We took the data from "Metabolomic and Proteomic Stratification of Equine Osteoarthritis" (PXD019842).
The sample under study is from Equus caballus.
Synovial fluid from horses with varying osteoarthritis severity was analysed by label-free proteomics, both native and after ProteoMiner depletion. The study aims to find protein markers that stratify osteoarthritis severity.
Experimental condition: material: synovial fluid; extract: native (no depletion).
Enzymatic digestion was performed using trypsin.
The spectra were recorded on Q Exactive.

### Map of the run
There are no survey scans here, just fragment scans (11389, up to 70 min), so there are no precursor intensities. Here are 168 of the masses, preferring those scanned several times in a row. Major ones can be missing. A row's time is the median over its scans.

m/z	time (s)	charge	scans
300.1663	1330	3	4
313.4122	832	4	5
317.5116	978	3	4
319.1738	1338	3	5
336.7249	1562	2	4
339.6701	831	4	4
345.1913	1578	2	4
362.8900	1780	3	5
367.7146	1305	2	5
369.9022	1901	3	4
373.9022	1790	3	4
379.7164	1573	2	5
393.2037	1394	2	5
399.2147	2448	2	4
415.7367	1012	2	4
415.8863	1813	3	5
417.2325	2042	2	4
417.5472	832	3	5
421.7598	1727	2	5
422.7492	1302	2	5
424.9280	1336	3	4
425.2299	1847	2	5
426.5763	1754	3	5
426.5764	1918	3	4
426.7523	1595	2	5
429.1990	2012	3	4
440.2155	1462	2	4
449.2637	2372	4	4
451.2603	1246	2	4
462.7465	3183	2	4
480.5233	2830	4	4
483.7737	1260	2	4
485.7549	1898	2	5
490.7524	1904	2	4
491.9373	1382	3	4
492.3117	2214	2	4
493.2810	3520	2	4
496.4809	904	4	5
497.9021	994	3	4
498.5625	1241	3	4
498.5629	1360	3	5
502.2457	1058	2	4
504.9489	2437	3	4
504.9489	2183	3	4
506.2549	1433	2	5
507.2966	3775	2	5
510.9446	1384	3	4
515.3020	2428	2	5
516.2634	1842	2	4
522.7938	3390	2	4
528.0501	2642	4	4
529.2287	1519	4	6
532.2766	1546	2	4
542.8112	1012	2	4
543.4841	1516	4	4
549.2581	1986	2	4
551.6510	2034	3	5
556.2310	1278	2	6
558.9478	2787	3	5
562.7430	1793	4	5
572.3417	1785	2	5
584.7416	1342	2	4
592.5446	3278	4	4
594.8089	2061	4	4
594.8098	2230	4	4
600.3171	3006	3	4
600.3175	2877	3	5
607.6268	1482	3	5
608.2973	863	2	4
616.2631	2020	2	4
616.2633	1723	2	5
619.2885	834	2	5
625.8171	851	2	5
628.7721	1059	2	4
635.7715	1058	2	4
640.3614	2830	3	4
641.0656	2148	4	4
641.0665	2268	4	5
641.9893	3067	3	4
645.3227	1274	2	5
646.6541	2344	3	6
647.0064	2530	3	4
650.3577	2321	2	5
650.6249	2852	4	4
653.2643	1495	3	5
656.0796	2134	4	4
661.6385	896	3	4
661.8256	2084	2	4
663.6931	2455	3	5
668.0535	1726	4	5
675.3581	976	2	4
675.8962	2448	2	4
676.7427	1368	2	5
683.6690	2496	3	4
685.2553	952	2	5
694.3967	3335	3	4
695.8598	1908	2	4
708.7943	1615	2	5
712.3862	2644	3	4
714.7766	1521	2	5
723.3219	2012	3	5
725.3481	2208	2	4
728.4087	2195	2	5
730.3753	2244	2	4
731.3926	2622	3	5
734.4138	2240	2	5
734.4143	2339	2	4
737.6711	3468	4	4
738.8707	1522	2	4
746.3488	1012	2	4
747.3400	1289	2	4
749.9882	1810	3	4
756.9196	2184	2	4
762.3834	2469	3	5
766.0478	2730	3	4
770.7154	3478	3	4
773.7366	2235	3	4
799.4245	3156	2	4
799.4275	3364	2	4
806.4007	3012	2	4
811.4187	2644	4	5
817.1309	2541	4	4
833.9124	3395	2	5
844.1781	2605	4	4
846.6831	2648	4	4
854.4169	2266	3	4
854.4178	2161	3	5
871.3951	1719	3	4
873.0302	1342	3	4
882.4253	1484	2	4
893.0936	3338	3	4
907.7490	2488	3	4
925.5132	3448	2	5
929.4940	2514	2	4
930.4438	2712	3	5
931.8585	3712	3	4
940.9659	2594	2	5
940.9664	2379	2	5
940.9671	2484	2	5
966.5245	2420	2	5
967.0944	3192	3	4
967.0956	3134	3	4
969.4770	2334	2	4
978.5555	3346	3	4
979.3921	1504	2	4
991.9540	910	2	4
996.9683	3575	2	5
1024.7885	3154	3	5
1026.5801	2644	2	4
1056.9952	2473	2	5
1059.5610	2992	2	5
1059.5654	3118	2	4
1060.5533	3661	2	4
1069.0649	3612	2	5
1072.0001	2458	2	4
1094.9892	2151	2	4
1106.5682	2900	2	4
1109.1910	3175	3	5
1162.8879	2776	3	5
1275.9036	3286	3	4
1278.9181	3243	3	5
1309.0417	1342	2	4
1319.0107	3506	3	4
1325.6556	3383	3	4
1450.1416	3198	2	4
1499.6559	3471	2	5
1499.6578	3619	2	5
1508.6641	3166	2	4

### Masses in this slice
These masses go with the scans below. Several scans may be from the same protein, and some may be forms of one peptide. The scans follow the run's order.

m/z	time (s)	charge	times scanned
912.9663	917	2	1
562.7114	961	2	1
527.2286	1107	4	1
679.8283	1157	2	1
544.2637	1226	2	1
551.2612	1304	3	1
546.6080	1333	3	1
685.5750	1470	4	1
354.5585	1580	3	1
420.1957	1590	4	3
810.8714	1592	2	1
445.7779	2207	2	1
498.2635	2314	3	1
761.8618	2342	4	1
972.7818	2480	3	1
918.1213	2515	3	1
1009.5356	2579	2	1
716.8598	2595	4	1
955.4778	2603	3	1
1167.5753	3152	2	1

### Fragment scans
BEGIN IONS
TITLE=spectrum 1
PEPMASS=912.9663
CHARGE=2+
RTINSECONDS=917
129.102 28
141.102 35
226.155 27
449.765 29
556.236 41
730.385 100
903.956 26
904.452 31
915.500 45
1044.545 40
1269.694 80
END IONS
Interpreted peaks: 730.385 [y7], 915.500 [y9], 1044.545 [y10], 1269.694 [y12], 556.236 [b6], 141.102 [a2], 903.956 [parent-H2O++], 904.452 [parent-NH3++], 226.155 [internal PK]
Best hit: APSGENPKEGKPQAGTTR (confidence 60%)
From: Insulin-like growth factor-binding protein 6 (IGFBP6, A0A9L0RQ35), if the peptide is right

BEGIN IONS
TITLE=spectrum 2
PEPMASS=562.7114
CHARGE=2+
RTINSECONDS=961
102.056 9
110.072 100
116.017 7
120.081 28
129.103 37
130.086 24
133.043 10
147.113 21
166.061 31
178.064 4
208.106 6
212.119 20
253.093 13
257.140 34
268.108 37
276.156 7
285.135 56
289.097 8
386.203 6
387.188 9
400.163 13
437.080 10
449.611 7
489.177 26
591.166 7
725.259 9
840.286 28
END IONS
Interpreted peaks: 147.113 [y1], 276.156 [y2], 725.259 [y5], 840.286 [y6], 489.177 [y7++], 285.135 [b2], 400.163 [b3], 129.103 [y1-H2O], 130.086 [y1-NH3], 387.188 [y3-H2O], 257.140 [a2], 253.093 [internal HD], 102.056 [Imm-E], 110.072 [Imm-H], 120.081 [Imm-F], 133.043 [Imm-C(cam)]
Best hit: FHDC[Carbamidomethyl]C[Carbamidomethyl]Q[Deamidated]EK (confidence 99%)
From: Vitamin D-binding protein (GC, F6T0P6)

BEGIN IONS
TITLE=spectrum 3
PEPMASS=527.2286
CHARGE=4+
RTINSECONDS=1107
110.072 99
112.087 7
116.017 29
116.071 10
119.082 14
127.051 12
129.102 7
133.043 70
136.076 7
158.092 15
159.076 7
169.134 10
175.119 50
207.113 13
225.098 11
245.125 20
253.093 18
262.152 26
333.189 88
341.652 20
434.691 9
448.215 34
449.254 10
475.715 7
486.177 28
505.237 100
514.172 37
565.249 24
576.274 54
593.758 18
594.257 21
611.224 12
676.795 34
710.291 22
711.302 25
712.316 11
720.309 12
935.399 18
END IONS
Interpreted peaks: 175.119 [y1], 262.152 [y2], 333.189 [y3], 448.215 [y4], 505.237 [y5], 576.274 [y6], 514.172 [b4], 611.224 [b5], 710.291 [b6], 935.399 [b8], 565.249 [b10++], 593.758 [b11++], 158.092 [y1-NH3], 245.125 [y2-NH3], 676.795 [b13-H2O++], 486.177 [a4], 159.076 [internal AS], 225.098 [internal DH-CO], 253.093 [internal DH], 110.072 [Imm-H], 112.087 [Imm-R-NH3], 133.043 [Imm-C(cam)], 594.257 [b11++ 13C]
Best hit: TC[Carbamidomethyl]DHPVPQHGGPSC[Carbamidomethyl]AGDASR (confidence 99%)
From: Complement factor properdin (CFP, F6SP74)

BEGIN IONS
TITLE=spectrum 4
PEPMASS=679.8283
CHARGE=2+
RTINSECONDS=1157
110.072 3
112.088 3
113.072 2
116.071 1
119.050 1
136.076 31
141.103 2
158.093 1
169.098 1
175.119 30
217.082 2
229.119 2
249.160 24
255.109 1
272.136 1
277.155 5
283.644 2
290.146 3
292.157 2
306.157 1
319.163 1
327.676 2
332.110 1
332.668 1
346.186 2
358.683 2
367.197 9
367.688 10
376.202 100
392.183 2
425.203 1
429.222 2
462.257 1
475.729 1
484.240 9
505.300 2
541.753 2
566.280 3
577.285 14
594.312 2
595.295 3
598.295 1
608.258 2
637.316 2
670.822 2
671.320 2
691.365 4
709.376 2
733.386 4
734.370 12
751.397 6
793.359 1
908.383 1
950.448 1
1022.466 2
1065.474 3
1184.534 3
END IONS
Interpreted peaks: 175.119 [y1], 290.146 [y2], 327.676 [y5++], 751.397 [y6], 376.202 [y6++], 484.240 [y8++], 541.753 [y9++], 598.295 [y10++], 277.155 [b2], 392.183 [b3], 608.258 [b5], 1184.534 [b10], 158.093 [y1-NH3], 272.136 [y2-H2O], 429.222 [y3-NH3], 566.280 [y4-NH3], 637.316 [y5-NH3], 319.163 [y5-NH3++], 733.386 [y6-H2O], 734.370 [y6-NH3], 367.197 [y6-H2O++], 367.688 [y6-NH3++], 425.203 [y7-NH3++], 950.448 [y8-NH3], 475.729 [y8-NH3++], 1065.474 [y9-NH3], 249.160 [a2], 670.822 [parent-H2O++], 671.320 [parent-NH3++], 141.103 [internal PA-CO], 169.098 [internal PA], 217.082 [internal DT], 229.119 [internal ID], 306.157 [internal PAH], 332.110 [internal DTD], 462.257 [internal PAHR], 577.285 [internal PAHRD], 110.072 [Imm-H], 112.088 [Imm-R-NH3], 136.076 [Imm-Y]
Best hit: YIDTDPAHRDR (confidence 99%)
From: Gelsolin (GSN, Q28372)

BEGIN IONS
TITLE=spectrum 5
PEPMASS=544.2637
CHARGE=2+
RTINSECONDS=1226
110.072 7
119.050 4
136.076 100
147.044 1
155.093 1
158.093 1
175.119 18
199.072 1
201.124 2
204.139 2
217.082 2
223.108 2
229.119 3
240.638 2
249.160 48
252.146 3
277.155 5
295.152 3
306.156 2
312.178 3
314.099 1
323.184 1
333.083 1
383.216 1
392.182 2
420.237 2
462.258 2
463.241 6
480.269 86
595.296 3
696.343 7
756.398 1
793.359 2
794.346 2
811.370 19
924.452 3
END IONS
Relative to scan 4, this peptide measures about 271.13 Da lighter. Recurring here: that scan's b2, b3 and y1. Shifted by that mass, divided by the ion's charge: scan 4's y6 to 480.269 (y4 here), y6++ to 240.638 (y4++ here).
Interpreted peaks: 175.119 [y1], 312.178 [y2], 383.216 [y3], 480.269 [y4], 240.638 [y4++], 595.296 [y5], 696.343 [y6], 811.370 [y7], 924.452 [y8], 277.155 [b2], 392.182 [b3], 158.093 [y1-NH3], 295.152 [y2-NH3], 462.258 [y4-H2O], 463.241 [y4-NH3], 793.359 [y7-H2O], 794.346 [y7-NH3], 249.160 [a2], 199.072 [internal DT-H2O], 201.124 [internal ID-CO], 217.082 [internal DT], 229.119 [internal ID], 306.156 [internal PAH], 110.072 [Imm-H], 136.076 [Imm-Y]
Best hit: YIDTDPAHR (confidence 99%)
From: Gelsolin (GSN, Q28372)

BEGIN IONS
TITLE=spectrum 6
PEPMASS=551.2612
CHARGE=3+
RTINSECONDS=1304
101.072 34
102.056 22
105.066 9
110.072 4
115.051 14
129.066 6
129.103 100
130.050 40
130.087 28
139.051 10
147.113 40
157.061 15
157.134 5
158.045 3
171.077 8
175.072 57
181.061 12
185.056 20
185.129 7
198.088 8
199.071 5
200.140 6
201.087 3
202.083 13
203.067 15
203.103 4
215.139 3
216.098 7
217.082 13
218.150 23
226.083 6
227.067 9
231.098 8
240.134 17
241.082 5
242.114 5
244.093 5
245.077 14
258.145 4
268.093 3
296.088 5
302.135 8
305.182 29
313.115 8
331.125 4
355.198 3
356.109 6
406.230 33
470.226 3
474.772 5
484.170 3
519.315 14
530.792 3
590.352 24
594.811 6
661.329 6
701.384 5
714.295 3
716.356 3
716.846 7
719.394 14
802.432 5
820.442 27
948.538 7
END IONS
Interpreted peaks: 147.113 [y1], 218.150 [y2], 305.182 [y3], 406.230 [y4], 519.315 [y5], 590.352 [y6], 719.394 [y7], 820.442 [y8], 948.538 [y9], 474.772 [y9++], 661.329 [y12++], 203.067 [b2], 331.125 [b3], 129.103 [y1-H2O], 130.087 [y1-NH3], 200.140 [y2-H2O], 701.384 [y7-H2O], 802.432 [y8-H2O], 594.811 [y11-H2O++], 716.356 [y13-H2O++], 716.846 [y13-NH3++], 185.056 [b2-H2O], 313.115 [b3-H2O], 175.072 [a2], 157.134 [internal AL-CO], 185.129 [internal AL], 198.088 [internal SQ-H2O], 201.087 [internal EA], 203.103 [internal TE-CO], 215.139 [internal LT], 216.098 [internal SQ], 217.082 [internal DE-CO], 227.067 [internal DE-H2O], 231.098 [internal TE], 240.134 [internal EK-H2O], 244.093 [internal QD], 245.077 [internal DE], 258.145 [internal EK], 302.135 [internal TEA], 101.072 [Imm-Q], 102.056 [Imm-E]
Best hit: DSQDEEKTEALTSAK (confidence 99%)
From: Gelsolin (GSN, Q28372)

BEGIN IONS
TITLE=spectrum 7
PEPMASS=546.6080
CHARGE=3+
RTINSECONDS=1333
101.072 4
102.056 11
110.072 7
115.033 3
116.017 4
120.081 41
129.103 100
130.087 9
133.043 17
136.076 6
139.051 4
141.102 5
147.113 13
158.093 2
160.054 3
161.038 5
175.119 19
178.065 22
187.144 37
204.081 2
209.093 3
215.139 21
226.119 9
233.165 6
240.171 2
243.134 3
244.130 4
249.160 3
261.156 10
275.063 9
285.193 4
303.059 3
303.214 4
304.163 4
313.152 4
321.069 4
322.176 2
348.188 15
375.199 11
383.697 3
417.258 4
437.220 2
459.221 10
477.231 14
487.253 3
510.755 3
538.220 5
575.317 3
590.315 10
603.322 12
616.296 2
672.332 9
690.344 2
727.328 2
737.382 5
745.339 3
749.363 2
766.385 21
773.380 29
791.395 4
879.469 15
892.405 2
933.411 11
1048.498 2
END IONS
Interpreted peaks: 147.113 [y1], 261.156 [y2], 348.188 [y3], 477.231 [y4], 590.315 [y5], 737.382 [y6], 285.193 [b2], 322.176 [b5++], 1048.498 [b8], 130.087 [y1-NH3], 244.130 [y2-NH3], 459.221 [y4-H2O], 129.103 [a1], 487.253 [internal KKDD], 102.056 [Imm-E], 120.081 [Imm-F]
Best hit: [Carbamidomethyl]-VKKDDEEFIESNK (confidence 55%) / VK[Carbamidomethyl]KDDEEFIESNK (confidence 15%)
From: Ceruloplasmin (CP, F6PQ46), if the peptide is right

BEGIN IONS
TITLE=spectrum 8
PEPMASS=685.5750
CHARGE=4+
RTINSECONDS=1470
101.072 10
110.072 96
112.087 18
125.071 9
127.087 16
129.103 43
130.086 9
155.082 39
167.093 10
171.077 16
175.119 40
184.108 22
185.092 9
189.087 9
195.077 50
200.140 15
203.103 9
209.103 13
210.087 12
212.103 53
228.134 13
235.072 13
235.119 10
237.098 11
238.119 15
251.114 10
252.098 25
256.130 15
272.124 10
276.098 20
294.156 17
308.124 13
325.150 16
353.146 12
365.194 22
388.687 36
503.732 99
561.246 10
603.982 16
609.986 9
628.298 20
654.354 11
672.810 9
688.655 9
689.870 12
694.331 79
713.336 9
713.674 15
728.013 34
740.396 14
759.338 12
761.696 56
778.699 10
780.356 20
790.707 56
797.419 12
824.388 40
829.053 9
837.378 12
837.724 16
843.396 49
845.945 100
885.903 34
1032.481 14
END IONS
Interpreted peaks: 175.119 [y1], 388.687 [y6++], 503.732 [y8++], 561.246 [y9++], 780.356 [y14++], 837.378 [y15++], 885.903 [y16++], 694.331 [y19+++], 728.013 [y20+++], 761.696 [y21+++], 790.707 [y22+++], 824.388 [y23+++], 843.396 [y24+++], 212.103 [b2], 628.298 [y5-NH3], 759.338 [y6-NH3], 1032.481 [y19-NH3++], 195.077 [b2-NH3], 251.114 [b3-H2O], 252.098 [b3-NH3], 353.146 [b4-NH3], 184.108 [a2], 127.087 [internal PG-CO], 155.082 [internal PG], 171.077 [internal TS-H2O], 185.092 [internal TT-H2O], 189.087 [internal TS], 200.140 [internal VQ-CO], 203.103 [internal TT], 228.134 [internal VQ], 238.119 [internal PGT-H2O], 256.130 [internal PGT], 101.072 [Imm-Q], 112.087 [Imm-R-NH3]
Best hit: NPGTSTTPGRPNPGGVQDTEMGPC[Carbamidomethyl]RR (confidence 99%)
From: Insulin-like growth factor-binding protein 6 (IGFBP6, A0A9L0RQ35)

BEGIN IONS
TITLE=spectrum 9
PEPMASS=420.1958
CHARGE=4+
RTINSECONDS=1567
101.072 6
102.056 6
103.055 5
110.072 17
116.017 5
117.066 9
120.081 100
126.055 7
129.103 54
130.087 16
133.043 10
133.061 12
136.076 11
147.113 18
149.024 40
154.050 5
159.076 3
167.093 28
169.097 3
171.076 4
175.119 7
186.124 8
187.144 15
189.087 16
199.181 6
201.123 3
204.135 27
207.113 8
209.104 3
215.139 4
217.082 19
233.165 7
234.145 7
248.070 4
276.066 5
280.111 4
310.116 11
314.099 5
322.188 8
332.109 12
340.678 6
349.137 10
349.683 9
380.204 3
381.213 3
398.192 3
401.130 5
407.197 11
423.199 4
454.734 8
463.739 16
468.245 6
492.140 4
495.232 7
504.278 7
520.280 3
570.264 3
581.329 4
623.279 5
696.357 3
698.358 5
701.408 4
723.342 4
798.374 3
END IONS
Interpreted peaks: 147.113 [y1], 204.135 [y2], 504.278 [y5], 698.358 [y6], 349.683 [y6++], 407.197 [y7++], 463.739 [y8++], 520.280 [y9++], 217.082 [b2], 332.109 [b3], 492.140 [b4], 129.103 [y1-H2O], 130.087 [y1-NH3], 186.124 [y2-H2O], 340.678 [y6-H2O++], 398.192 [y7-H2O++], 454.734 [y8-H2O++], 314.099 [b3-H2O], 189.087 [a2], 248.070 [internal DC[Carbamidomethyl]-CO], 276.066 [internal DC[Carbamidomethyl]], 310.116 [internal DH[Carbamidomethyl]], 380.204 [internal H[Carbamidomethyl]GK], 423.199 [internal LDH[Carbamidomethyl]], 495.232 [internal DH[Carbamidomethyl]GK], 102.056 [Imm-E], 110.072 [Imm-H], 120.081 [Imm-F], 133.043 [Imm-C(cam)]
Best hit: SEDC[Carbamidomethyl]FILDH[Carbamidomethyl]GKDGK (confidence 65%) / SEDC[Carbamidomethyl]FILDHGK[Carbamidomethyl]DGK (confidence 5%)
From: Gelsolin (GSN, Q28372), if the peptide is right

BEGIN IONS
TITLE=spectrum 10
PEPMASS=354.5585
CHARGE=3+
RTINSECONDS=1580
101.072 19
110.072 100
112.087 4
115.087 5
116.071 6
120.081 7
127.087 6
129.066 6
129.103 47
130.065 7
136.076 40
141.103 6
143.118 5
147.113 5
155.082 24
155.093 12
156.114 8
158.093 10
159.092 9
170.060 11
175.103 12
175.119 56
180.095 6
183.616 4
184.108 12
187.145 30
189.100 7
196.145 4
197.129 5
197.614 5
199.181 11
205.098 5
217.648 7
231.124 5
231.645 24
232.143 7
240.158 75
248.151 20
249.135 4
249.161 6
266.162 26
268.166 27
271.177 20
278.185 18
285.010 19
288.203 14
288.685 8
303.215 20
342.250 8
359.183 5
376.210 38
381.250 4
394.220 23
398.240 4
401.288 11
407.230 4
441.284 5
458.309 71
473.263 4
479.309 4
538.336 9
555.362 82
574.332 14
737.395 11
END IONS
Interpreted peaks: 175.119 [y1], 288.203 [y2], 401.288 [y3], 458.309 [y4], 555.362 [y5], 278.185 [y5++], 266.162 [b2], 394.220 [b3], 197.614 [b3++], 158.093 [y1-NH3], 271.177 [y2-NH3], 441.284 [y4-NH3], 538.336 [y5-NH3], 248.151 [b2-H2O], 249.135 [b2-NH3], 376.210 [b3-H2O], 189.100 [b3-NH3++], 127.087 [internal PG-CO], 155.082 [internal PG], 268.166 [internal IPG], 381.250 [internal IPGL], 101.072 [Imm-Q], 110.072 [Imm-H], 112.087 [Imm-R-NH3]
Best hit: HKQIPGLIR (confidence 99%)
From: Extracellular matrix protein 1 (ECM1, F6QYS3)

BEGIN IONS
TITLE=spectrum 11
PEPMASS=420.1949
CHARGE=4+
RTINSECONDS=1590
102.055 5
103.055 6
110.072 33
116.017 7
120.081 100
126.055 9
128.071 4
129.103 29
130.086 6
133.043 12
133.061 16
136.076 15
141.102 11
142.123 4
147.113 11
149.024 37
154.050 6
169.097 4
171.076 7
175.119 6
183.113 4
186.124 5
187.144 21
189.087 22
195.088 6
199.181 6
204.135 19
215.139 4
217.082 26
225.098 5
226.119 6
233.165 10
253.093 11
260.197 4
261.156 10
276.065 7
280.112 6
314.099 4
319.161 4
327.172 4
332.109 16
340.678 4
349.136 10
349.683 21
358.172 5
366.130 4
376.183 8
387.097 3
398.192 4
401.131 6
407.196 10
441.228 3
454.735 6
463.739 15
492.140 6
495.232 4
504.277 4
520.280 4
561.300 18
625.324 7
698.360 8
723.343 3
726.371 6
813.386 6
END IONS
Interpreted peaks: 147.113 [y1], 204.135 [y2], 376.183 [y3], 504.277 [y4], 561.300 [y5], 698.360 [y6], 349.683 [y6++], 813.386 [y7], 407.196 [y7++], 463.739 [y8++], 520.280 [y9++], 217.082 [b2], 332.109 [b3], 492.140 [b4], 129.103 [y1-H2O], 130.086 [y1-NH3], 186.124 [y2-H2O], 358.172 [y3-H2O], 340.678 [y6-H2O++], 398.192 [y7-H2O++], 454.735 [y8-H2O++], 314.099 [b3-H2O], 189.087 [a2], 195.088 [internal HG], 225.098 [internal DH-CO], 253.093 [internal DH], 276.065 [internal DC[Carbamidomethyl]], 495.232 [internal HGKD[Carbamidomethyl]], 102.055 [Imm-E], 110.072 [Imm-H], 120.081 [Imm-F], 133.043 [Imm-C(cam)]
Best hit: SEDC[Carbamidomethyl]FILDHGKD[Carbamidomethyl]GK (confidence 60%) / SEDC[Carbamidomethyl]FILDHGK[Carbamidomethyl]DGK (confidence 15%)
From: Gelsolin (GSN, Q28372), if the peptide is right

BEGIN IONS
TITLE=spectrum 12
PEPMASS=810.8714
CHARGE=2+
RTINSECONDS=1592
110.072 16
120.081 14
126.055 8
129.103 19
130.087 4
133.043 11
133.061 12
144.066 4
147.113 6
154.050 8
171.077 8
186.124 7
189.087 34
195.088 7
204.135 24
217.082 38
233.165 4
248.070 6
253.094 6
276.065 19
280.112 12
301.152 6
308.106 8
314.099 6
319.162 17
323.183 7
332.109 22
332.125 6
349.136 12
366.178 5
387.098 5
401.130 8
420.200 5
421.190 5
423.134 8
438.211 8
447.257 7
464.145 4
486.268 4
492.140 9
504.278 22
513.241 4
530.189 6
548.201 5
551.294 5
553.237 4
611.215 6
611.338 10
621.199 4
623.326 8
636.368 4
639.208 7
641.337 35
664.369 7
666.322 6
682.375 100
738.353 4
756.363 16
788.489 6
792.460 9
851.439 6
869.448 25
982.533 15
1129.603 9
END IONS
Interpreted peaks: 147.113 [y1], 204.135 [y2], 319.162 [y3], 447.257 [y4], 504.278 [y5], 641.337 [y6], 756.363 [y7], 869.448 [y8], 982.533 [y9], 1129.603 [y10], 217.082 [b2], 332.109 [b3], 492.140 [b4], 639.208 [b5], 129.103 [y1-H2O], 130.087 [y1-NH3], 186.124 [y2-H2O], 301.152 [y3-H2O], 486.268 [y5-H2O], 623.326 [y6-H2O], 738.353 [y7-H2O], 851.439 [y8-H2O], 314.099 [b3-H2O], 621.199 [b5-H2O], 189.087 [a2], 464.145 [a4], 611.215 [a5], 195.088 [internal HG], 248.070 [internal DC[Carbamidomethyl]-CO], 253.094 [internal DH], 276.065 [internal DC[Carbamidomethyl]], 280.112 [internal C[Carbamidomethyl]F-CO], 308.106 [internal C[Carbamidomethyl]F], 323.183 [internal HGK], 366.178 [internal LDH], 421.190 [internal C[Carbamidomethyl]FI], 423.134 [internal DC[Carbamidomethyl]F], 438.211 [internal DHGK], 110.072 [Imm-H], 120.081 [Imm-F], 133.043 [Imm-C(cam)]
Best hit: SEDC[Carbamidomethyl]FILDHGKDGK (confidence 99%)
From: Gelsolin (GSN, Q28372)

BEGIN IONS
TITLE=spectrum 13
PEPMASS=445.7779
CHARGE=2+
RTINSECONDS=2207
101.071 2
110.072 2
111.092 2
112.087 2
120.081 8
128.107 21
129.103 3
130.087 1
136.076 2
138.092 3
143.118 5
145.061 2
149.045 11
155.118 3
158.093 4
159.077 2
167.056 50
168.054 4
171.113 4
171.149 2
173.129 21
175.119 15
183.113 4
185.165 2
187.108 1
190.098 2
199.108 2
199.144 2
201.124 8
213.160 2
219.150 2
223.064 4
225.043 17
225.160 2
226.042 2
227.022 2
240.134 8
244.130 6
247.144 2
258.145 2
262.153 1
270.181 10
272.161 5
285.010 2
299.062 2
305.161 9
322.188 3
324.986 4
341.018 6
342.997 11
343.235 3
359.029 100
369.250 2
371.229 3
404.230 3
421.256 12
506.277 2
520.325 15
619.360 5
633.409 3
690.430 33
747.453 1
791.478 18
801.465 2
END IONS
Interpreted peaks: 175.119 [y1], 322.188 [y2], 421.256 [y3], 520.325 [y4], 633.409 [y5], 690.430 [y6], 791.478 [y7], 201.124 [b2], 258.145 [b3], 371.229 [b4], 158.093 [y1-NH3], 305.161 [y2-NH3], 404.230 [y3-NH3], 183.113 [b2-H2O], 240.134 [b3-H2O], 173.129 [a2], 343.235 [a4], 270.181 [internal GLV], 272.161 [internal TGL], 369.250 [internal GLVV], 112.087 [Imm-R-NH3], 120.081 [Imm-F]
Best hit: VTGLVVFR (confidence 99%)
From: Superoxide dismutase [Cu-Zn] (SOD3, A0A9L0SUY6)

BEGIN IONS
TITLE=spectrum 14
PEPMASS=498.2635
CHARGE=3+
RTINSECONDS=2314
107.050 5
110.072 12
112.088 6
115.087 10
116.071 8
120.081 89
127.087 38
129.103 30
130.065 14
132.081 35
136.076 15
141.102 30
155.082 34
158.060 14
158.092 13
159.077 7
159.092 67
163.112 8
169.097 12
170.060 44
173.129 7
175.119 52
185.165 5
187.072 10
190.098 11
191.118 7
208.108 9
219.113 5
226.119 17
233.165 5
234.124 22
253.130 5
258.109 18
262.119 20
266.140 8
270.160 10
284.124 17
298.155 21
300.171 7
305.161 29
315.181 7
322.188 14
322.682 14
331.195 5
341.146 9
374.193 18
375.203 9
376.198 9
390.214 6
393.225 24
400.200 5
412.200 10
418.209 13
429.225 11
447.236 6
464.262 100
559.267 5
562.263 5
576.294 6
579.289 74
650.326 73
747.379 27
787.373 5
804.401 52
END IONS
Interpreted peaks: 175.119 [y1], 322.188 [y2], 393.225 [y3], 464.262 [y4], 579.289 [y5], 650.326 [y6], 747.379 [y7], 374.193 [y7++], 804.401 [y8], 315.181 [b2], 158.092 [b2++], 429.225 [b3], 576.294 [b4], 305.161 [y2-NH3], 376.198 [y3-NH3], 447.236 [y4-NH3], 562.263 [y5-NH3], 787.373 [y8-NH3], 298.155 [b2-NH3], 412.200 [b3-NH3], 559.267 [b4-NH3], 127.087 [internal GP-CO], 141.102 [internal PA-CO], 155.082 [internal GP], 159.077 [internal AD-CO], 169.097 [internal PA], 187.072 [internal AD], 191.118 [internal AF-CO], 219.113 [internal AF], 226.119 [internal GPA], 234.124 [internal NF-CO], 258.109 [internal ADA], 262.119 [internal NF], 284.124 [internal PAD], 341.146 [internal GPAD], 375.203 [internal NFI], 390.214 [internal KNF], 112.088 [Imm-R-NH3], 120.081 [Imm-F], 159.092 [Imm-W]
Best hit: WKNFIGPADAAFR (confidence 99%)
From: Hemopexin (HPX, F6X1I8)

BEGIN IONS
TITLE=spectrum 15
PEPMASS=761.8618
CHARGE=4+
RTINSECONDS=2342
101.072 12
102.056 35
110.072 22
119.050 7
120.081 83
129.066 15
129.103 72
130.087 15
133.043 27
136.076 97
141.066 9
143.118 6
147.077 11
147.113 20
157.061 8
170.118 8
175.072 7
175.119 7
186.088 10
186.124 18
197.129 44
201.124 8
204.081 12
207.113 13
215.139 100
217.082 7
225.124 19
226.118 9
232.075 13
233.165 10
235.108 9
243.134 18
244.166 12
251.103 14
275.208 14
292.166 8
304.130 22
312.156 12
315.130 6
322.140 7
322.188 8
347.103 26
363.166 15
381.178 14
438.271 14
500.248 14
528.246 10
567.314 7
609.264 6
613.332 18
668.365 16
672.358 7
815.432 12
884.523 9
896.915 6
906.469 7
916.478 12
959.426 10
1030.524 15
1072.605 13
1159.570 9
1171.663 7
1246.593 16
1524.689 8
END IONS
Interpreted peaks: 147.113 [y1], 275.208 [y2], 438.271 [y3], 567.314 [y4], 668.365 [y5], 815.432 [y6], 916.478 [y7], 1030.524 [y8], 1159.570 [y9], 1246.593 [y10], 1524.689 [y12], 243.134 [b2], 129.103 [y1-H2O], 130.087 [y1-NH3], 225.124 [b2-H2O], 312.156 [b3-H2O], 102.056 [a1], 215.139 [a2], 147.077 [internal SS-CO], 157.061 [internal SS-H2O], 175.072 [internal SS], 186.088 [internal GQ], 186.124 [internal GK], 201.124 [internal LS], 204.081 [internal C[Carbamidomethyl]A-CO], 207.113 [internal SF-CO], 217.082 [internal SE], 232.075 [internal C[Carbamidomethyl]A], 235.108 [internal SF], 251.103 [internal YS], 292.166 [internal YK], 304.130 [internal SSF-H2O], 315.130 [internal GQE], 322.140 [internal SSF], 347.103 [internal C[Carbamidomethyl]AD], 363.166 [internal NTF], 101.072 [Imm-Q], 120.081 [Imm-F], 133.043 [Imm-C(cam)], 136.076 [Imm-Y]
Best hit: ELSSFIGKGQELC[Carbamidomethyl]ADYSENTFTEYKK (confidence 90%)
From: Vitamin D-binding protein (GC, F6T0P6)

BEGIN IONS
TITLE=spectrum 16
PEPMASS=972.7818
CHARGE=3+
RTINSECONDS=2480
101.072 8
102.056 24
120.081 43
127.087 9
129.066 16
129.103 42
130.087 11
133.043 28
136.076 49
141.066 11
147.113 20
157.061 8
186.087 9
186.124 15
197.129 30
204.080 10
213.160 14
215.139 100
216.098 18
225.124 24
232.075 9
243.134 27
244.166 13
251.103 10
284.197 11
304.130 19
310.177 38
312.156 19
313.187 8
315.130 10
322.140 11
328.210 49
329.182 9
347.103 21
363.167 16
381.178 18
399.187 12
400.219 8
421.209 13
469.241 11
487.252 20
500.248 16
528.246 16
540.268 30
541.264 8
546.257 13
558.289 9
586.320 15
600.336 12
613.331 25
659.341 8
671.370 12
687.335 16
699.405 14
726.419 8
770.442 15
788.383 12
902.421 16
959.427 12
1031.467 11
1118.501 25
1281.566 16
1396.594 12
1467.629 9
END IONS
Relative to scan 15, this peptide measures about 128.09 Da lighter. The peaks in common include that scan's b2 and y1. Moved by the same mass: that scan's y3 to 310.177 (y2 here), y5 to 540.268 (y4 here), y6 to 687.335 (y5 here), y7 to 788.383 (y6 here), y8 to 902.421 (y7 here).
Interpreted peaks: 147.113 [y1], 310.177 [y2], 540.268 [y4], 687.335 [y5], 788.383 [y6], 902.421 [y7], 1031.467 [y8], 1118.501 [y9], 1281.566 [y10], 1396.594 [y11], 1467.629 [y12], 243.134 [b2], 129.103 [y1-H2O], 130.087 [y1-NH3], 421.209 [y3-H2O], 225.124 [b2-H2O], 312.156 [b3-H2O], 399.187 [b4-H2O], 546.257 [b5-H2O], 659.341 [b6-H2O], 102.056 [a1], 215.139 [a2], 186.087 [internal GQ], 186.124 [internal GK], 204.080 [internal C[Carbamidomethyl]A-CO], 216.098 [internal NT], 232.075 [internal C[Carbamidomethyl]A], 251.103 [internal YS], 304.130 [internal SSF-H2O], 315.130 [internal GQE], 322.140 [internal SSF], 347.103 [internal C[Carbamidomethyl]AD], 363.167 [internal NTF], 101.072 [Imm-Q], 120.081 [Imm-F], 133.043 [Imm-C(cam)], 136.076 [Imm-Y]
Best hit: ELSSFIGKGQELC[Carbamidomethyl]ADYSENTFTEYK (confidence 99%)
From: Vitamin D-binding protein (GC, F6T0P6)

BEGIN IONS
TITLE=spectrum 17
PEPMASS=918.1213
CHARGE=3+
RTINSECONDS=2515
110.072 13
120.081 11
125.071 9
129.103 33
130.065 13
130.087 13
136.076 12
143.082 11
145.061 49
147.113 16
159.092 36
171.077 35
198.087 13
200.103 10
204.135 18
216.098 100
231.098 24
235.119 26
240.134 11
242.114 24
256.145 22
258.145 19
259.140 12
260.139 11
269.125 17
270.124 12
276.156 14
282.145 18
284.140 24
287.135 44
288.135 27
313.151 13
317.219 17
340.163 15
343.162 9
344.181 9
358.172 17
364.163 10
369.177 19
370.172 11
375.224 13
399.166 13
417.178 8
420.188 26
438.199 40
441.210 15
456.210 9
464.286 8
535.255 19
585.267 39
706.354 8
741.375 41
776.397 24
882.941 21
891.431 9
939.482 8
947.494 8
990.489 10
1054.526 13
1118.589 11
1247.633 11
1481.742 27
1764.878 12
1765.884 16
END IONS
Interpreted peaks: 147.113 [y1], 276.156 [y2], 375.224 [y3], 535.255 [y4], 776.397 [y7], 891.431 [y8], 990.489 [y9], 1118.589 [y10], 1247.633 [y11], 1481.742 [y13], 741.375 [y13++], 1764.878 [y15], 882.941 [y15++], 939.482 [y16++], 1054.526 [y18++], 145.061 [b2], 216.098 [b3], 287.135 [b4], 358.172 [b5], 129.103 [y1-H2O], 130.087 [y1-NH3], 258.145 [y2-H2O], 198.087 [b3-H2O], 269.125 [b4-H2O], 340.163 [b5-H2O], 441.210 [b6-H2O], 259.140 [a4], 143.082 [internal AA], 200.103 [internal GAA], 231.098 [internal TE], 235.119 [internal PH], 256.145 [internal PW-CO], 260.139 [internal TW-CO], 270.124 [internal TW-H2O], 284.140 [internal PW], 288.135 [internal TW], 343.162 [internal VDGA], 344.181 [internal TEL], 364.163 [internal PHE], 399.166 [internal WTE-H2O], 417.178 [internal WTE], 706.354 [internal PHEKVD], 110.072 [Imm-H], 159.092 [Imm-W], 1765.884 [y15 13C]
Best hit: SGAAATWTELPWPHEKVDGALC[Carbamidomethyl]VEK (confidence 99%)
From: Hemopexin (HPX, F6X1I8)

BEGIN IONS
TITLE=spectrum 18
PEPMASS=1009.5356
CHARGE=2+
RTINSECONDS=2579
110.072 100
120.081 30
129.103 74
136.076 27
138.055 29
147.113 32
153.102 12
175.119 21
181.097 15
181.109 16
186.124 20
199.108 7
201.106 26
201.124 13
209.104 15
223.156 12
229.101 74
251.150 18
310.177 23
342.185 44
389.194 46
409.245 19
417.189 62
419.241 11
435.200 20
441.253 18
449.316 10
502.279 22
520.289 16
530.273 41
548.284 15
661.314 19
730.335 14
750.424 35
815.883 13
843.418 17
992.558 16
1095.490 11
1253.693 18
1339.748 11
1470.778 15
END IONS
Interpreted peaks: 147.113 [y1], 310.177 [y2], 409.245 [y3], 750.424 [y6], 992.558 [y9], 1339.748 [y12], 1470.778 [y13], 435.200 [b4], 548.284 [b5], 129.103 [y1-H2O], 417.189 [b4-H2O], 530.273 [b5-H2O], 661.314 [b6-H2O], 199.108 [a2], 520.289 [a5], 181.109 [internal AH-CO], 186.124 [internal GK], 201.106 [internal PM-CO], 201.124 [internal SL], 209.104 [internal AH], 223.156 [internal HL-CO], 229.101 [internal PM], 251.150 [internal HL], 342.185 [internal PMI], 419.241 [internal PAHL], 441.253 [internal PMIV], 110.072 [Imm-H], 120.081 [Imm-F], 136.076 [Imm-Y]
Best hit: EPAHLMSLFGGKPMIVYK (confidence 90%)
From: Gelsolin (GSN, Q28372)

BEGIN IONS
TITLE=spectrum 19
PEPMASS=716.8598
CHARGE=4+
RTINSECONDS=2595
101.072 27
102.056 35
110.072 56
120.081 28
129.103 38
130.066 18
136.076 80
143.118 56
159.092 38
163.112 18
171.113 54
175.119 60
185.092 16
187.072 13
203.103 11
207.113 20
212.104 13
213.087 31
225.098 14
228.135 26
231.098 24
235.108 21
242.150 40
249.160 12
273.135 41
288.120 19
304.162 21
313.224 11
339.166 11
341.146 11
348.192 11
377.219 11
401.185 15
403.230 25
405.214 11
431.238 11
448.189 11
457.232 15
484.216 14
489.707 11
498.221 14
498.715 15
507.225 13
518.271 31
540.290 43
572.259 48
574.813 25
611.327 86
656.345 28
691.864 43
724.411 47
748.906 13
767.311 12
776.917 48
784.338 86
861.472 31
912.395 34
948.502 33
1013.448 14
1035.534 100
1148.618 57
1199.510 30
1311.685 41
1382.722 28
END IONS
Interpreted peaks: 175.119 [y1], 304.162 [y2], 403.230 [y3], 540.290 [y4], 611.327 [y5], 724.411 [y6], 861.472 [y7], 431.238 [y7++], 948.502 [y8], 1035.534 [y9], 518.271 [y9++], 1148.618 [y10], 574.813 [y10++], 1311.685 [y11], 656.345 [y11++], 1382.722 [y12], 691.864 [y12++], 776.917 [y14++], 457.232 [b3], 572.259 [b4], 784.338 [b6], 912.395 [b7], 1013.448 [b8], 507.225 [b8++], 1199.510 [b10], 767.311 [b6-NH3], 448.189 [b7-NH3++], 498.221 [b8-H2O++], 498.715 [b8-NH3++], 273.135 [a2], 143.118 [internal GL-CO], 171.113 [internal GL], 185.092 [internal DP-CO], 187.072 [internal EG], 203.103 [internal TE-CO], 207.113 [internal AY-CO], 213.087 [internal DP], 225.098 [internal SH], 228.135 [internal GLG], 231.098 [internal TE], 235.108 [internal AY], 242.150 [internal GLA], 288.120 [internal TEG], 341.146 [internal PDQ], 348.192 [internal LAY], 405.214 [internal GLAY], 484.216 [internal RDPD], 101.072 [Imm-Q], 102.056 [Imm-E], 110.072 [Imm-H], 136.076 [Imm-Y], 159.092 [Imm-W]
Best hit: NWRDPDQTEGLGLAYLSSHIAHVER (confidence 99%)
From: Gelsolin (GSN, Q28372)

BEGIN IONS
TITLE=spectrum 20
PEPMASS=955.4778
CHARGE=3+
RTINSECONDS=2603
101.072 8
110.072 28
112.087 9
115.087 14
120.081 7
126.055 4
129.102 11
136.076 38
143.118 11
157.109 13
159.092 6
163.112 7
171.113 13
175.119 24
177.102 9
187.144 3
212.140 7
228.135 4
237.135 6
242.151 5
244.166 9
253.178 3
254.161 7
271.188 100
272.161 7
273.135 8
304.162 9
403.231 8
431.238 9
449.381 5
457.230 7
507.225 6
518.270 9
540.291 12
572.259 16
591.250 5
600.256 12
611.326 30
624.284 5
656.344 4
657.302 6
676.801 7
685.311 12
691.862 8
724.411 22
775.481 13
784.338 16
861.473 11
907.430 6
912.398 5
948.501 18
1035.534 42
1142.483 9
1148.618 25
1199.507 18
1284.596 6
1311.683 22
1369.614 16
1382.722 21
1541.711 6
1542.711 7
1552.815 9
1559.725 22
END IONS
Same neutral mass as scan 19, at another charge and at about the same time. The peaks in common include scan 19's y8, y9, y9++, y10, y11, y11++, y12 and y12++.
Interpreted peaks: 175.119 [y1], 304.162 [y2], 403.231 [y3], 540.291 [y4], 611.326 [y5], 724.411 [y6], 861.473 [y7], 431.238 [y7++], 948.501 [y8], 1035.534 [y9], 518.270 [y9++], 1148.618 [y10], 1311.683 [y11], 656.344 [y11++], 1382.722 [y12], 691.862 [y12++], 1552.815 [y14], 457.230 [b3], 572.259 [b4], 784.338 [b6], 912.398 [b7], 507.225 [b8++], 1142.483 [b9], 1199.507 [b10], 600.256 [b10++], 1369.614 [b12], 685.311 [b12++], 157.109 [y1-H2O], 591.250 [b10-H2O++], 676.801 [b12-NH3++], 273.135 [a2], 143.118 [internal GL-CO], 171.113 [internal GL], 228.135 [internal GLG], 237.135 [internal HV], 242.151 [internal GLA], 101.072 [Imm-Q], 110.072 [Imm-H], 112.087 [Imm-R-NH3], 136.076 [Imm-Y], 159.092 [Imm-W]
Best hit: NWRDPDQTEGLGLAYLSSHIAHVER (confidence 99%)
From: Gelsolin (GSN, Q28372)

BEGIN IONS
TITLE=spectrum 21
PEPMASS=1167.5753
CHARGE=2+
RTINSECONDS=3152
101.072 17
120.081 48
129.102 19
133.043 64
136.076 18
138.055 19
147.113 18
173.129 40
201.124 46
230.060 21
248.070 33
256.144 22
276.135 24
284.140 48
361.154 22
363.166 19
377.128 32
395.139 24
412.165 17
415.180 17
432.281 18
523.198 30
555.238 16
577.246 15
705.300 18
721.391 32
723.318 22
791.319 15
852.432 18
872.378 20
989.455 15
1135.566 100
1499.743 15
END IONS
Interpreted peaks: 147.113 [y1], 432.281 [y4], 721.391 [y7], 852.432 [y8], 1135.566 [y10], 201.124 [b2], 361.154 [b3], 723.318 [b6], 129.102 [y1-H2O], 577.246 [b5-H2O], 705.300 [b6-H2O], 173.129 [a2], 230.060 [internal C[Carbamidomethyl]S-H2O], 248.070 [internal C[Carbamidomethyl]S], 256.144 [internal PW-CO], 276.135 [internal FQ], 284.140 [internal PW], 363.166 [internal SFQ], 377.128 [internal C[Carbamidomethyl]SF-H2O], 395.139 [internal C[Carbamidomethyl]SF], 415.180 [internal PWM], 523.198 [internal C[Carbamidomethyl]SFQ], 101.072 [Imm-Q], 120.081 [Imm-F], 133.043 [Imm-C(cam)], 136.076 [Imm-Y]
Best hit: TVC[Carbamidomethyl]SFQIYTVPWMGTMSVVK (confidence 90%)
From: Cystatin C (CST3, A0A3Q2I5T2)

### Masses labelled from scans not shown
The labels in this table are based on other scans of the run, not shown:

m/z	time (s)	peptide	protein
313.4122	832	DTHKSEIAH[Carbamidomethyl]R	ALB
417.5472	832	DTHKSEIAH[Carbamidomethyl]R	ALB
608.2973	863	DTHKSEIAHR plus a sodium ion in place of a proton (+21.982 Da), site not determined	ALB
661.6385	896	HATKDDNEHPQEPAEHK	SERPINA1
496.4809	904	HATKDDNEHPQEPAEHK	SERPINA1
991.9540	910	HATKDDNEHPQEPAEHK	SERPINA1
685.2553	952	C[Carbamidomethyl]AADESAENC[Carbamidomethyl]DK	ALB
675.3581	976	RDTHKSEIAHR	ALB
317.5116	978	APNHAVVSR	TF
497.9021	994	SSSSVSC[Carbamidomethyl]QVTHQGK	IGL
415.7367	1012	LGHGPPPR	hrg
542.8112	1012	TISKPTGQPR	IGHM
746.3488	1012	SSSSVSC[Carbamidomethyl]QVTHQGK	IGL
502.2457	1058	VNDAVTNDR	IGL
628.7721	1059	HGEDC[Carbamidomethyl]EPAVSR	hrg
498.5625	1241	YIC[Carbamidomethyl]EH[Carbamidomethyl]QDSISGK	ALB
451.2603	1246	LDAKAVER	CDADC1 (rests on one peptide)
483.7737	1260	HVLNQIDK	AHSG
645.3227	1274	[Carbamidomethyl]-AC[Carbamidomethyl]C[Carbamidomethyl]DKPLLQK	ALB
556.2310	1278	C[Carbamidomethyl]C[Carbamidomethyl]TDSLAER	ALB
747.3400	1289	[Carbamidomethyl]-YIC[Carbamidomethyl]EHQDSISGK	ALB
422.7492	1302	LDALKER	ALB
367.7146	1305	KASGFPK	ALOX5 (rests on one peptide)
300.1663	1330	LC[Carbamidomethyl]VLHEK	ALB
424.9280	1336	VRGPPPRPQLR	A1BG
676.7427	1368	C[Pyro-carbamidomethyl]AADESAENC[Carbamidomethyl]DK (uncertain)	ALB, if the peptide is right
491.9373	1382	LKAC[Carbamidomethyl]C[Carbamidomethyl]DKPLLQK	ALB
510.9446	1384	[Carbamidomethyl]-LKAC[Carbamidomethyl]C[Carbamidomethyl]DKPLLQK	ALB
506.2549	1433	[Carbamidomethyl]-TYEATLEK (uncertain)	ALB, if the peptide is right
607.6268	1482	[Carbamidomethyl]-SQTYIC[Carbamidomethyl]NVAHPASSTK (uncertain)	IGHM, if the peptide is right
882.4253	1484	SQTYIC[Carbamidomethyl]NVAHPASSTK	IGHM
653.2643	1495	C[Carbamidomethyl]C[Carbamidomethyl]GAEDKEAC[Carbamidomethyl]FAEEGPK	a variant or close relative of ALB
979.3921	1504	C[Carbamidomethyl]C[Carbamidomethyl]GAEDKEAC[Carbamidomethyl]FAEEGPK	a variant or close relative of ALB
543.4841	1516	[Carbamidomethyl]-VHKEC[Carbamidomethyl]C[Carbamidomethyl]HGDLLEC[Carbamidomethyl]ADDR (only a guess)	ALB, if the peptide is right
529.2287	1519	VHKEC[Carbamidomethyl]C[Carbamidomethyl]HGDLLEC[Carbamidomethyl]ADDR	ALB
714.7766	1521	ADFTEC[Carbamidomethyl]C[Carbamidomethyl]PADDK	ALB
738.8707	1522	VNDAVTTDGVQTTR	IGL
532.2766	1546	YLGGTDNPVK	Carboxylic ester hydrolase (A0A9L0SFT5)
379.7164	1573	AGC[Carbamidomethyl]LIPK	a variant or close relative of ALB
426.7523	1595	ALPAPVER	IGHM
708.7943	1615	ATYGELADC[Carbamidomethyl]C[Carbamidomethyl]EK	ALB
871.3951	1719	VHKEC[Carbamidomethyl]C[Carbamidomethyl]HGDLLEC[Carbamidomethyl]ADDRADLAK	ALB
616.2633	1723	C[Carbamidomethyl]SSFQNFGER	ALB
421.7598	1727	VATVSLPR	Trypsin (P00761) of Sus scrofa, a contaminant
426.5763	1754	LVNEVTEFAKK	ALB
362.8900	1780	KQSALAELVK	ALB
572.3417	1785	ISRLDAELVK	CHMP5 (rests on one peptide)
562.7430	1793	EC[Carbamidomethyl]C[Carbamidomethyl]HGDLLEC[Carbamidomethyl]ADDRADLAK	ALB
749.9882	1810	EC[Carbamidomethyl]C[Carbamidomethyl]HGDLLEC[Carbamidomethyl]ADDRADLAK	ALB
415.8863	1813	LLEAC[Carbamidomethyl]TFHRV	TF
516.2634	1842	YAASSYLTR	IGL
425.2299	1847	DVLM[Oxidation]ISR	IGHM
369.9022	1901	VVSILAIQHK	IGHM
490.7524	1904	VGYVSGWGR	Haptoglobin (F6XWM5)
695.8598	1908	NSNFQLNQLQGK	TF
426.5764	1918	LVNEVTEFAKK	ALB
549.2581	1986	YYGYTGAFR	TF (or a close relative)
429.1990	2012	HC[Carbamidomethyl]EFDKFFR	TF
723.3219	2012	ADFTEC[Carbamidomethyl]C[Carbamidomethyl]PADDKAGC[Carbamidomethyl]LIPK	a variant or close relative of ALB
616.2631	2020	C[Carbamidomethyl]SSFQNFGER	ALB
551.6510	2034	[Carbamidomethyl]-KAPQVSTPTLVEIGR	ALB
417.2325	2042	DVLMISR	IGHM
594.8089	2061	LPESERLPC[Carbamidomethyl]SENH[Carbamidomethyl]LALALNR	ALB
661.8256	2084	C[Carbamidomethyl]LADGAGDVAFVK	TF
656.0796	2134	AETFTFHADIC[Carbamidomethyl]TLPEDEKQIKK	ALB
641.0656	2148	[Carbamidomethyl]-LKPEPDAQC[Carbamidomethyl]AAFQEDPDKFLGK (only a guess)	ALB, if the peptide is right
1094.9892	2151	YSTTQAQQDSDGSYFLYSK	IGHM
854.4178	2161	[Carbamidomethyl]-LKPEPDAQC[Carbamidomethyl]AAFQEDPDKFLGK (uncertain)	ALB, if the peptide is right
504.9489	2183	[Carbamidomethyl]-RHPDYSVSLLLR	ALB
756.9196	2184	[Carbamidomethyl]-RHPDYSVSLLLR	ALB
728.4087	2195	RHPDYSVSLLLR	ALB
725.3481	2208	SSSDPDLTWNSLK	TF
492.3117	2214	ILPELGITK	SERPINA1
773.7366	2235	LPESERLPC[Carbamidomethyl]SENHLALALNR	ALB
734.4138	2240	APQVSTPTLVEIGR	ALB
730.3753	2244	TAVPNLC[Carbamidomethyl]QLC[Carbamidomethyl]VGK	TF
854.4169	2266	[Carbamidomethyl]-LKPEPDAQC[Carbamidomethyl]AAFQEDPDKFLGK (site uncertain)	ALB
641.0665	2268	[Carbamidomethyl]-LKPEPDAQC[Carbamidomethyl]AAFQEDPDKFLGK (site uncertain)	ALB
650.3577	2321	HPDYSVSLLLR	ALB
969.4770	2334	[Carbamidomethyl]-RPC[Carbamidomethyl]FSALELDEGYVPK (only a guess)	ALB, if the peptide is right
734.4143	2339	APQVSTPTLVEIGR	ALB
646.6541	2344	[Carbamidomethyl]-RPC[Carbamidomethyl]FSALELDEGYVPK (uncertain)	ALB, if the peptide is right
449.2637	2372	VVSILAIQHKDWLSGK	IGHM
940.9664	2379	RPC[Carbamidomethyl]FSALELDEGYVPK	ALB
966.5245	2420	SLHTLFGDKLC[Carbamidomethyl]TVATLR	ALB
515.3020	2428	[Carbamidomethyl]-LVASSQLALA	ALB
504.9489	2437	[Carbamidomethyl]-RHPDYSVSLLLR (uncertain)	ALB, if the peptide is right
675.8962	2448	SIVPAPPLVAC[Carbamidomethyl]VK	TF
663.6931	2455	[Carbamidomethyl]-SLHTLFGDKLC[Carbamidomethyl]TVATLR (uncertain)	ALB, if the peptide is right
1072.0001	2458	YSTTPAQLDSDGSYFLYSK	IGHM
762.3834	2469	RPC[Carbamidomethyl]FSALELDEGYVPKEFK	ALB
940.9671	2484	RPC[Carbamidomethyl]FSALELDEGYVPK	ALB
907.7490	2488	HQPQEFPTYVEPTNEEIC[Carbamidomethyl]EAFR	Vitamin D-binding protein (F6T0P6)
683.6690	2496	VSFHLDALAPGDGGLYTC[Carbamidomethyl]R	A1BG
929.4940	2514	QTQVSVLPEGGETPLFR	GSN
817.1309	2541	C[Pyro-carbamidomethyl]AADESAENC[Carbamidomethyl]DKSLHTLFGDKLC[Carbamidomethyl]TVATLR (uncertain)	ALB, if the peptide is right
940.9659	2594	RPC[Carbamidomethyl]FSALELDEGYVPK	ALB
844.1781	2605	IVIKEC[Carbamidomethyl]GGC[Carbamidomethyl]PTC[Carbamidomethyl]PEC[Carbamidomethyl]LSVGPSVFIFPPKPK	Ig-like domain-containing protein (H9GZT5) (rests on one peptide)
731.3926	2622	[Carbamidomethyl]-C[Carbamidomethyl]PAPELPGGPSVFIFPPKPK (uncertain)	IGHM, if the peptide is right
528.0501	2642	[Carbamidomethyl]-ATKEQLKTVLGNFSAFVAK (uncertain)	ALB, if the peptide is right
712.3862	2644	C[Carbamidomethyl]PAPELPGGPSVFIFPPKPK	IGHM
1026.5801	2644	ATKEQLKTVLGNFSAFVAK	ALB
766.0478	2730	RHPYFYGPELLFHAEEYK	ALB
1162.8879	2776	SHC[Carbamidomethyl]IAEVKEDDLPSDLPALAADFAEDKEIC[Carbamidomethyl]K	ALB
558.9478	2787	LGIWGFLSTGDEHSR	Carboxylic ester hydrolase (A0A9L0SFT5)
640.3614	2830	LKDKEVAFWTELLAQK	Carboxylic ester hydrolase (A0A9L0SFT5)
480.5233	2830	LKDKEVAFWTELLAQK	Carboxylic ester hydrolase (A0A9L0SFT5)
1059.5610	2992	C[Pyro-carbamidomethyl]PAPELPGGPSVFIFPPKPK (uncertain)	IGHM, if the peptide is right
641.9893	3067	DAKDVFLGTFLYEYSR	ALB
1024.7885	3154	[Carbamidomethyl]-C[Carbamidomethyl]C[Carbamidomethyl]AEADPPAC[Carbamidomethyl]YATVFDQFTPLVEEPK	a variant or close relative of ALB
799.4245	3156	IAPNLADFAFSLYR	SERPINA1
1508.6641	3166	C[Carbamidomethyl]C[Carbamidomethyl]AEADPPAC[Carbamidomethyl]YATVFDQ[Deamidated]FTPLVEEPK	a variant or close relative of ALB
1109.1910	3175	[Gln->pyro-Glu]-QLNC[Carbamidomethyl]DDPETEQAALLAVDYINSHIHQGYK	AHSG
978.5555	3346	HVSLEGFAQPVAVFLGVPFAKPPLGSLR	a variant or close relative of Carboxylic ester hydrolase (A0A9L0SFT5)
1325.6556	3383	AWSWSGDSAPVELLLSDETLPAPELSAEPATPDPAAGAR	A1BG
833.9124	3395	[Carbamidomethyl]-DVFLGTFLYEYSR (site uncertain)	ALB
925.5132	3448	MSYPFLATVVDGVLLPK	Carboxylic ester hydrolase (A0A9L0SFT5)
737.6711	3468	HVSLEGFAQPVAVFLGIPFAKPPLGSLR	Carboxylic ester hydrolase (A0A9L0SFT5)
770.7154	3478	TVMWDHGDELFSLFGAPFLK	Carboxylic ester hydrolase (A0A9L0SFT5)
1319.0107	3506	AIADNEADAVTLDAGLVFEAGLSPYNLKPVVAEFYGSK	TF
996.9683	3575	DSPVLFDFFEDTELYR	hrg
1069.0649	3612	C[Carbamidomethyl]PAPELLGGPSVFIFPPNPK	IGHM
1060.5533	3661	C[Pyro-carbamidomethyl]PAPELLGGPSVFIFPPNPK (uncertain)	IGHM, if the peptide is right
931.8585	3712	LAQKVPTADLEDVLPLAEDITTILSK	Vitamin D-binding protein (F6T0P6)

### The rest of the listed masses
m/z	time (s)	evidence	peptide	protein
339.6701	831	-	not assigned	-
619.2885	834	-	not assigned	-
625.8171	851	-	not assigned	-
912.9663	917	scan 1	APSGENPKEGKPQAGTTR (uncertain)	IGFBP6, if the peptide is right
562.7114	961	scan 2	FHDC[Carbamidomethyl]C[Carbamidomethyl]Q[Deamidated]EK	Vitamin D-binding protein (F6T0P6)
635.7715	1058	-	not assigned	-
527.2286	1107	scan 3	TC[Carbamidomethyl]DHPVPQHGGPSC[Carbamidomethyl]AGDASR	CFP
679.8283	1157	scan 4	YIDTDPAHRDR	GSN
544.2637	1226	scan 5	YIDTDPAHR	GSN
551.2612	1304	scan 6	DSQDEEKTEALTSAK	GSN
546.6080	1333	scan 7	[Carbamidomethyl]-VKKDDEEFIESNK (uncertain)	Ceruloplasmin (F6PQ46), if the peptide is right
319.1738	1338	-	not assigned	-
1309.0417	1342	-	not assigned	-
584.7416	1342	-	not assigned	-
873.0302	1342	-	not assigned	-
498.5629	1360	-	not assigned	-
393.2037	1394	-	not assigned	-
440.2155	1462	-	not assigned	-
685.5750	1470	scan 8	NPGTSTTPGRPNPGGVQDTEMGPC[Carbamidomethyl]RR	IGFBP6
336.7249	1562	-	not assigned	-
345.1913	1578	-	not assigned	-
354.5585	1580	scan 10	HKQIPGLIR	ECM1
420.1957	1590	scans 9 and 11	SEDC[Carbamidomethyl]FILDH[Carbamidomethyl]GKDGK (uncertain)	GSN, if the peptide is right
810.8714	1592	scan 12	SEDC[Carbamidomethyl]FILDHGKDGK	GSN
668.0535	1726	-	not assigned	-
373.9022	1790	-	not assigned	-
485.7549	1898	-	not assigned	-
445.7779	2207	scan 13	VTGLVVFR	SOD3
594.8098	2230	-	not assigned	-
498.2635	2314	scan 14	WKNFIGPADAAFR	HPX
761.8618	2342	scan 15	ELSSFIGKGQELC[Carbamidomethyl]ADYSENTFTEYKK	Vitamin D-binding protein (F6T0P6)
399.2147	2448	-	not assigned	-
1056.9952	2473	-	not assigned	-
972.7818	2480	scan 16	ELSSFIGKGQELC[Carbamidomethyl]ADYSENTFTEYK	Vitamin D-binding protein (F6T0P6)
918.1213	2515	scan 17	SGAAATWTELPWPHEKVDGALC[Carbamidomethyl]VEK	HPX
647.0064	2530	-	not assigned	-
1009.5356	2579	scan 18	EPAHLMSLFGGKPMIVYK	GSN
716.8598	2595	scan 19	NWRDPDQTEGLGLAYLSSHIAHVER	GSN
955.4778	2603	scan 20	NWRDPDQTEGLGLAYLSSHIAHVER	GSN
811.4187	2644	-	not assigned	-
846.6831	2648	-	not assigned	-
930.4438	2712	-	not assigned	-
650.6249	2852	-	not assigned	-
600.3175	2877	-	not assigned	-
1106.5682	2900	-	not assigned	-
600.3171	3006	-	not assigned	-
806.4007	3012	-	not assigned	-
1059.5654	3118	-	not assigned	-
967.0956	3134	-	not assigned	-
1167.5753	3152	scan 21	TVC[Carbamidomethyl]SFQIYTVPWMGTMSVVK	CST3
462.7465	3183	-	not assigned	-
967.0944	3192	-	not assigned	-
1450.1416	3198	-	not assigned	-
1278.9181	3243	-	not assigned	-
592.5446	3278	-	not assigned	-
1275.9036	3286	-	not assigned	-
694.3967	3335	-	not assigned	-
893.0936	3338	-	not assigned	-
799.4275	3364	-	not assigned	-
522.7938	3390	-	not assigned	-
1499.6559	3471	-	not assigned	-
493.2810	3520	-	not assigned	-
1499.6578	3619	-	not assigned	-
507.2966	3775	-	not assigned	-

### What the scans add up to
- Scans 2, 15 and 16: 3 peptides of Vitamin D-binding protein (GC, F6T0P6). These scans cover residues 310-317 and 409-434 of its 488 residues.
- Scans 4, 5, 6, 12, 18, 19 and 20: 6 peptides of Gelsolin (GSN, Q28372). These scans cover residues 277-290, 344-368, 480-497, 663-677 and 679-689 of its 731 residues. Scans 9 and 11 may belong here too.
- Scans 14 and 17: 2 peptides of Hemopexin (HPX, F6X1I8). These scans cover residues 92-104 and 387-411 of its 462 residues.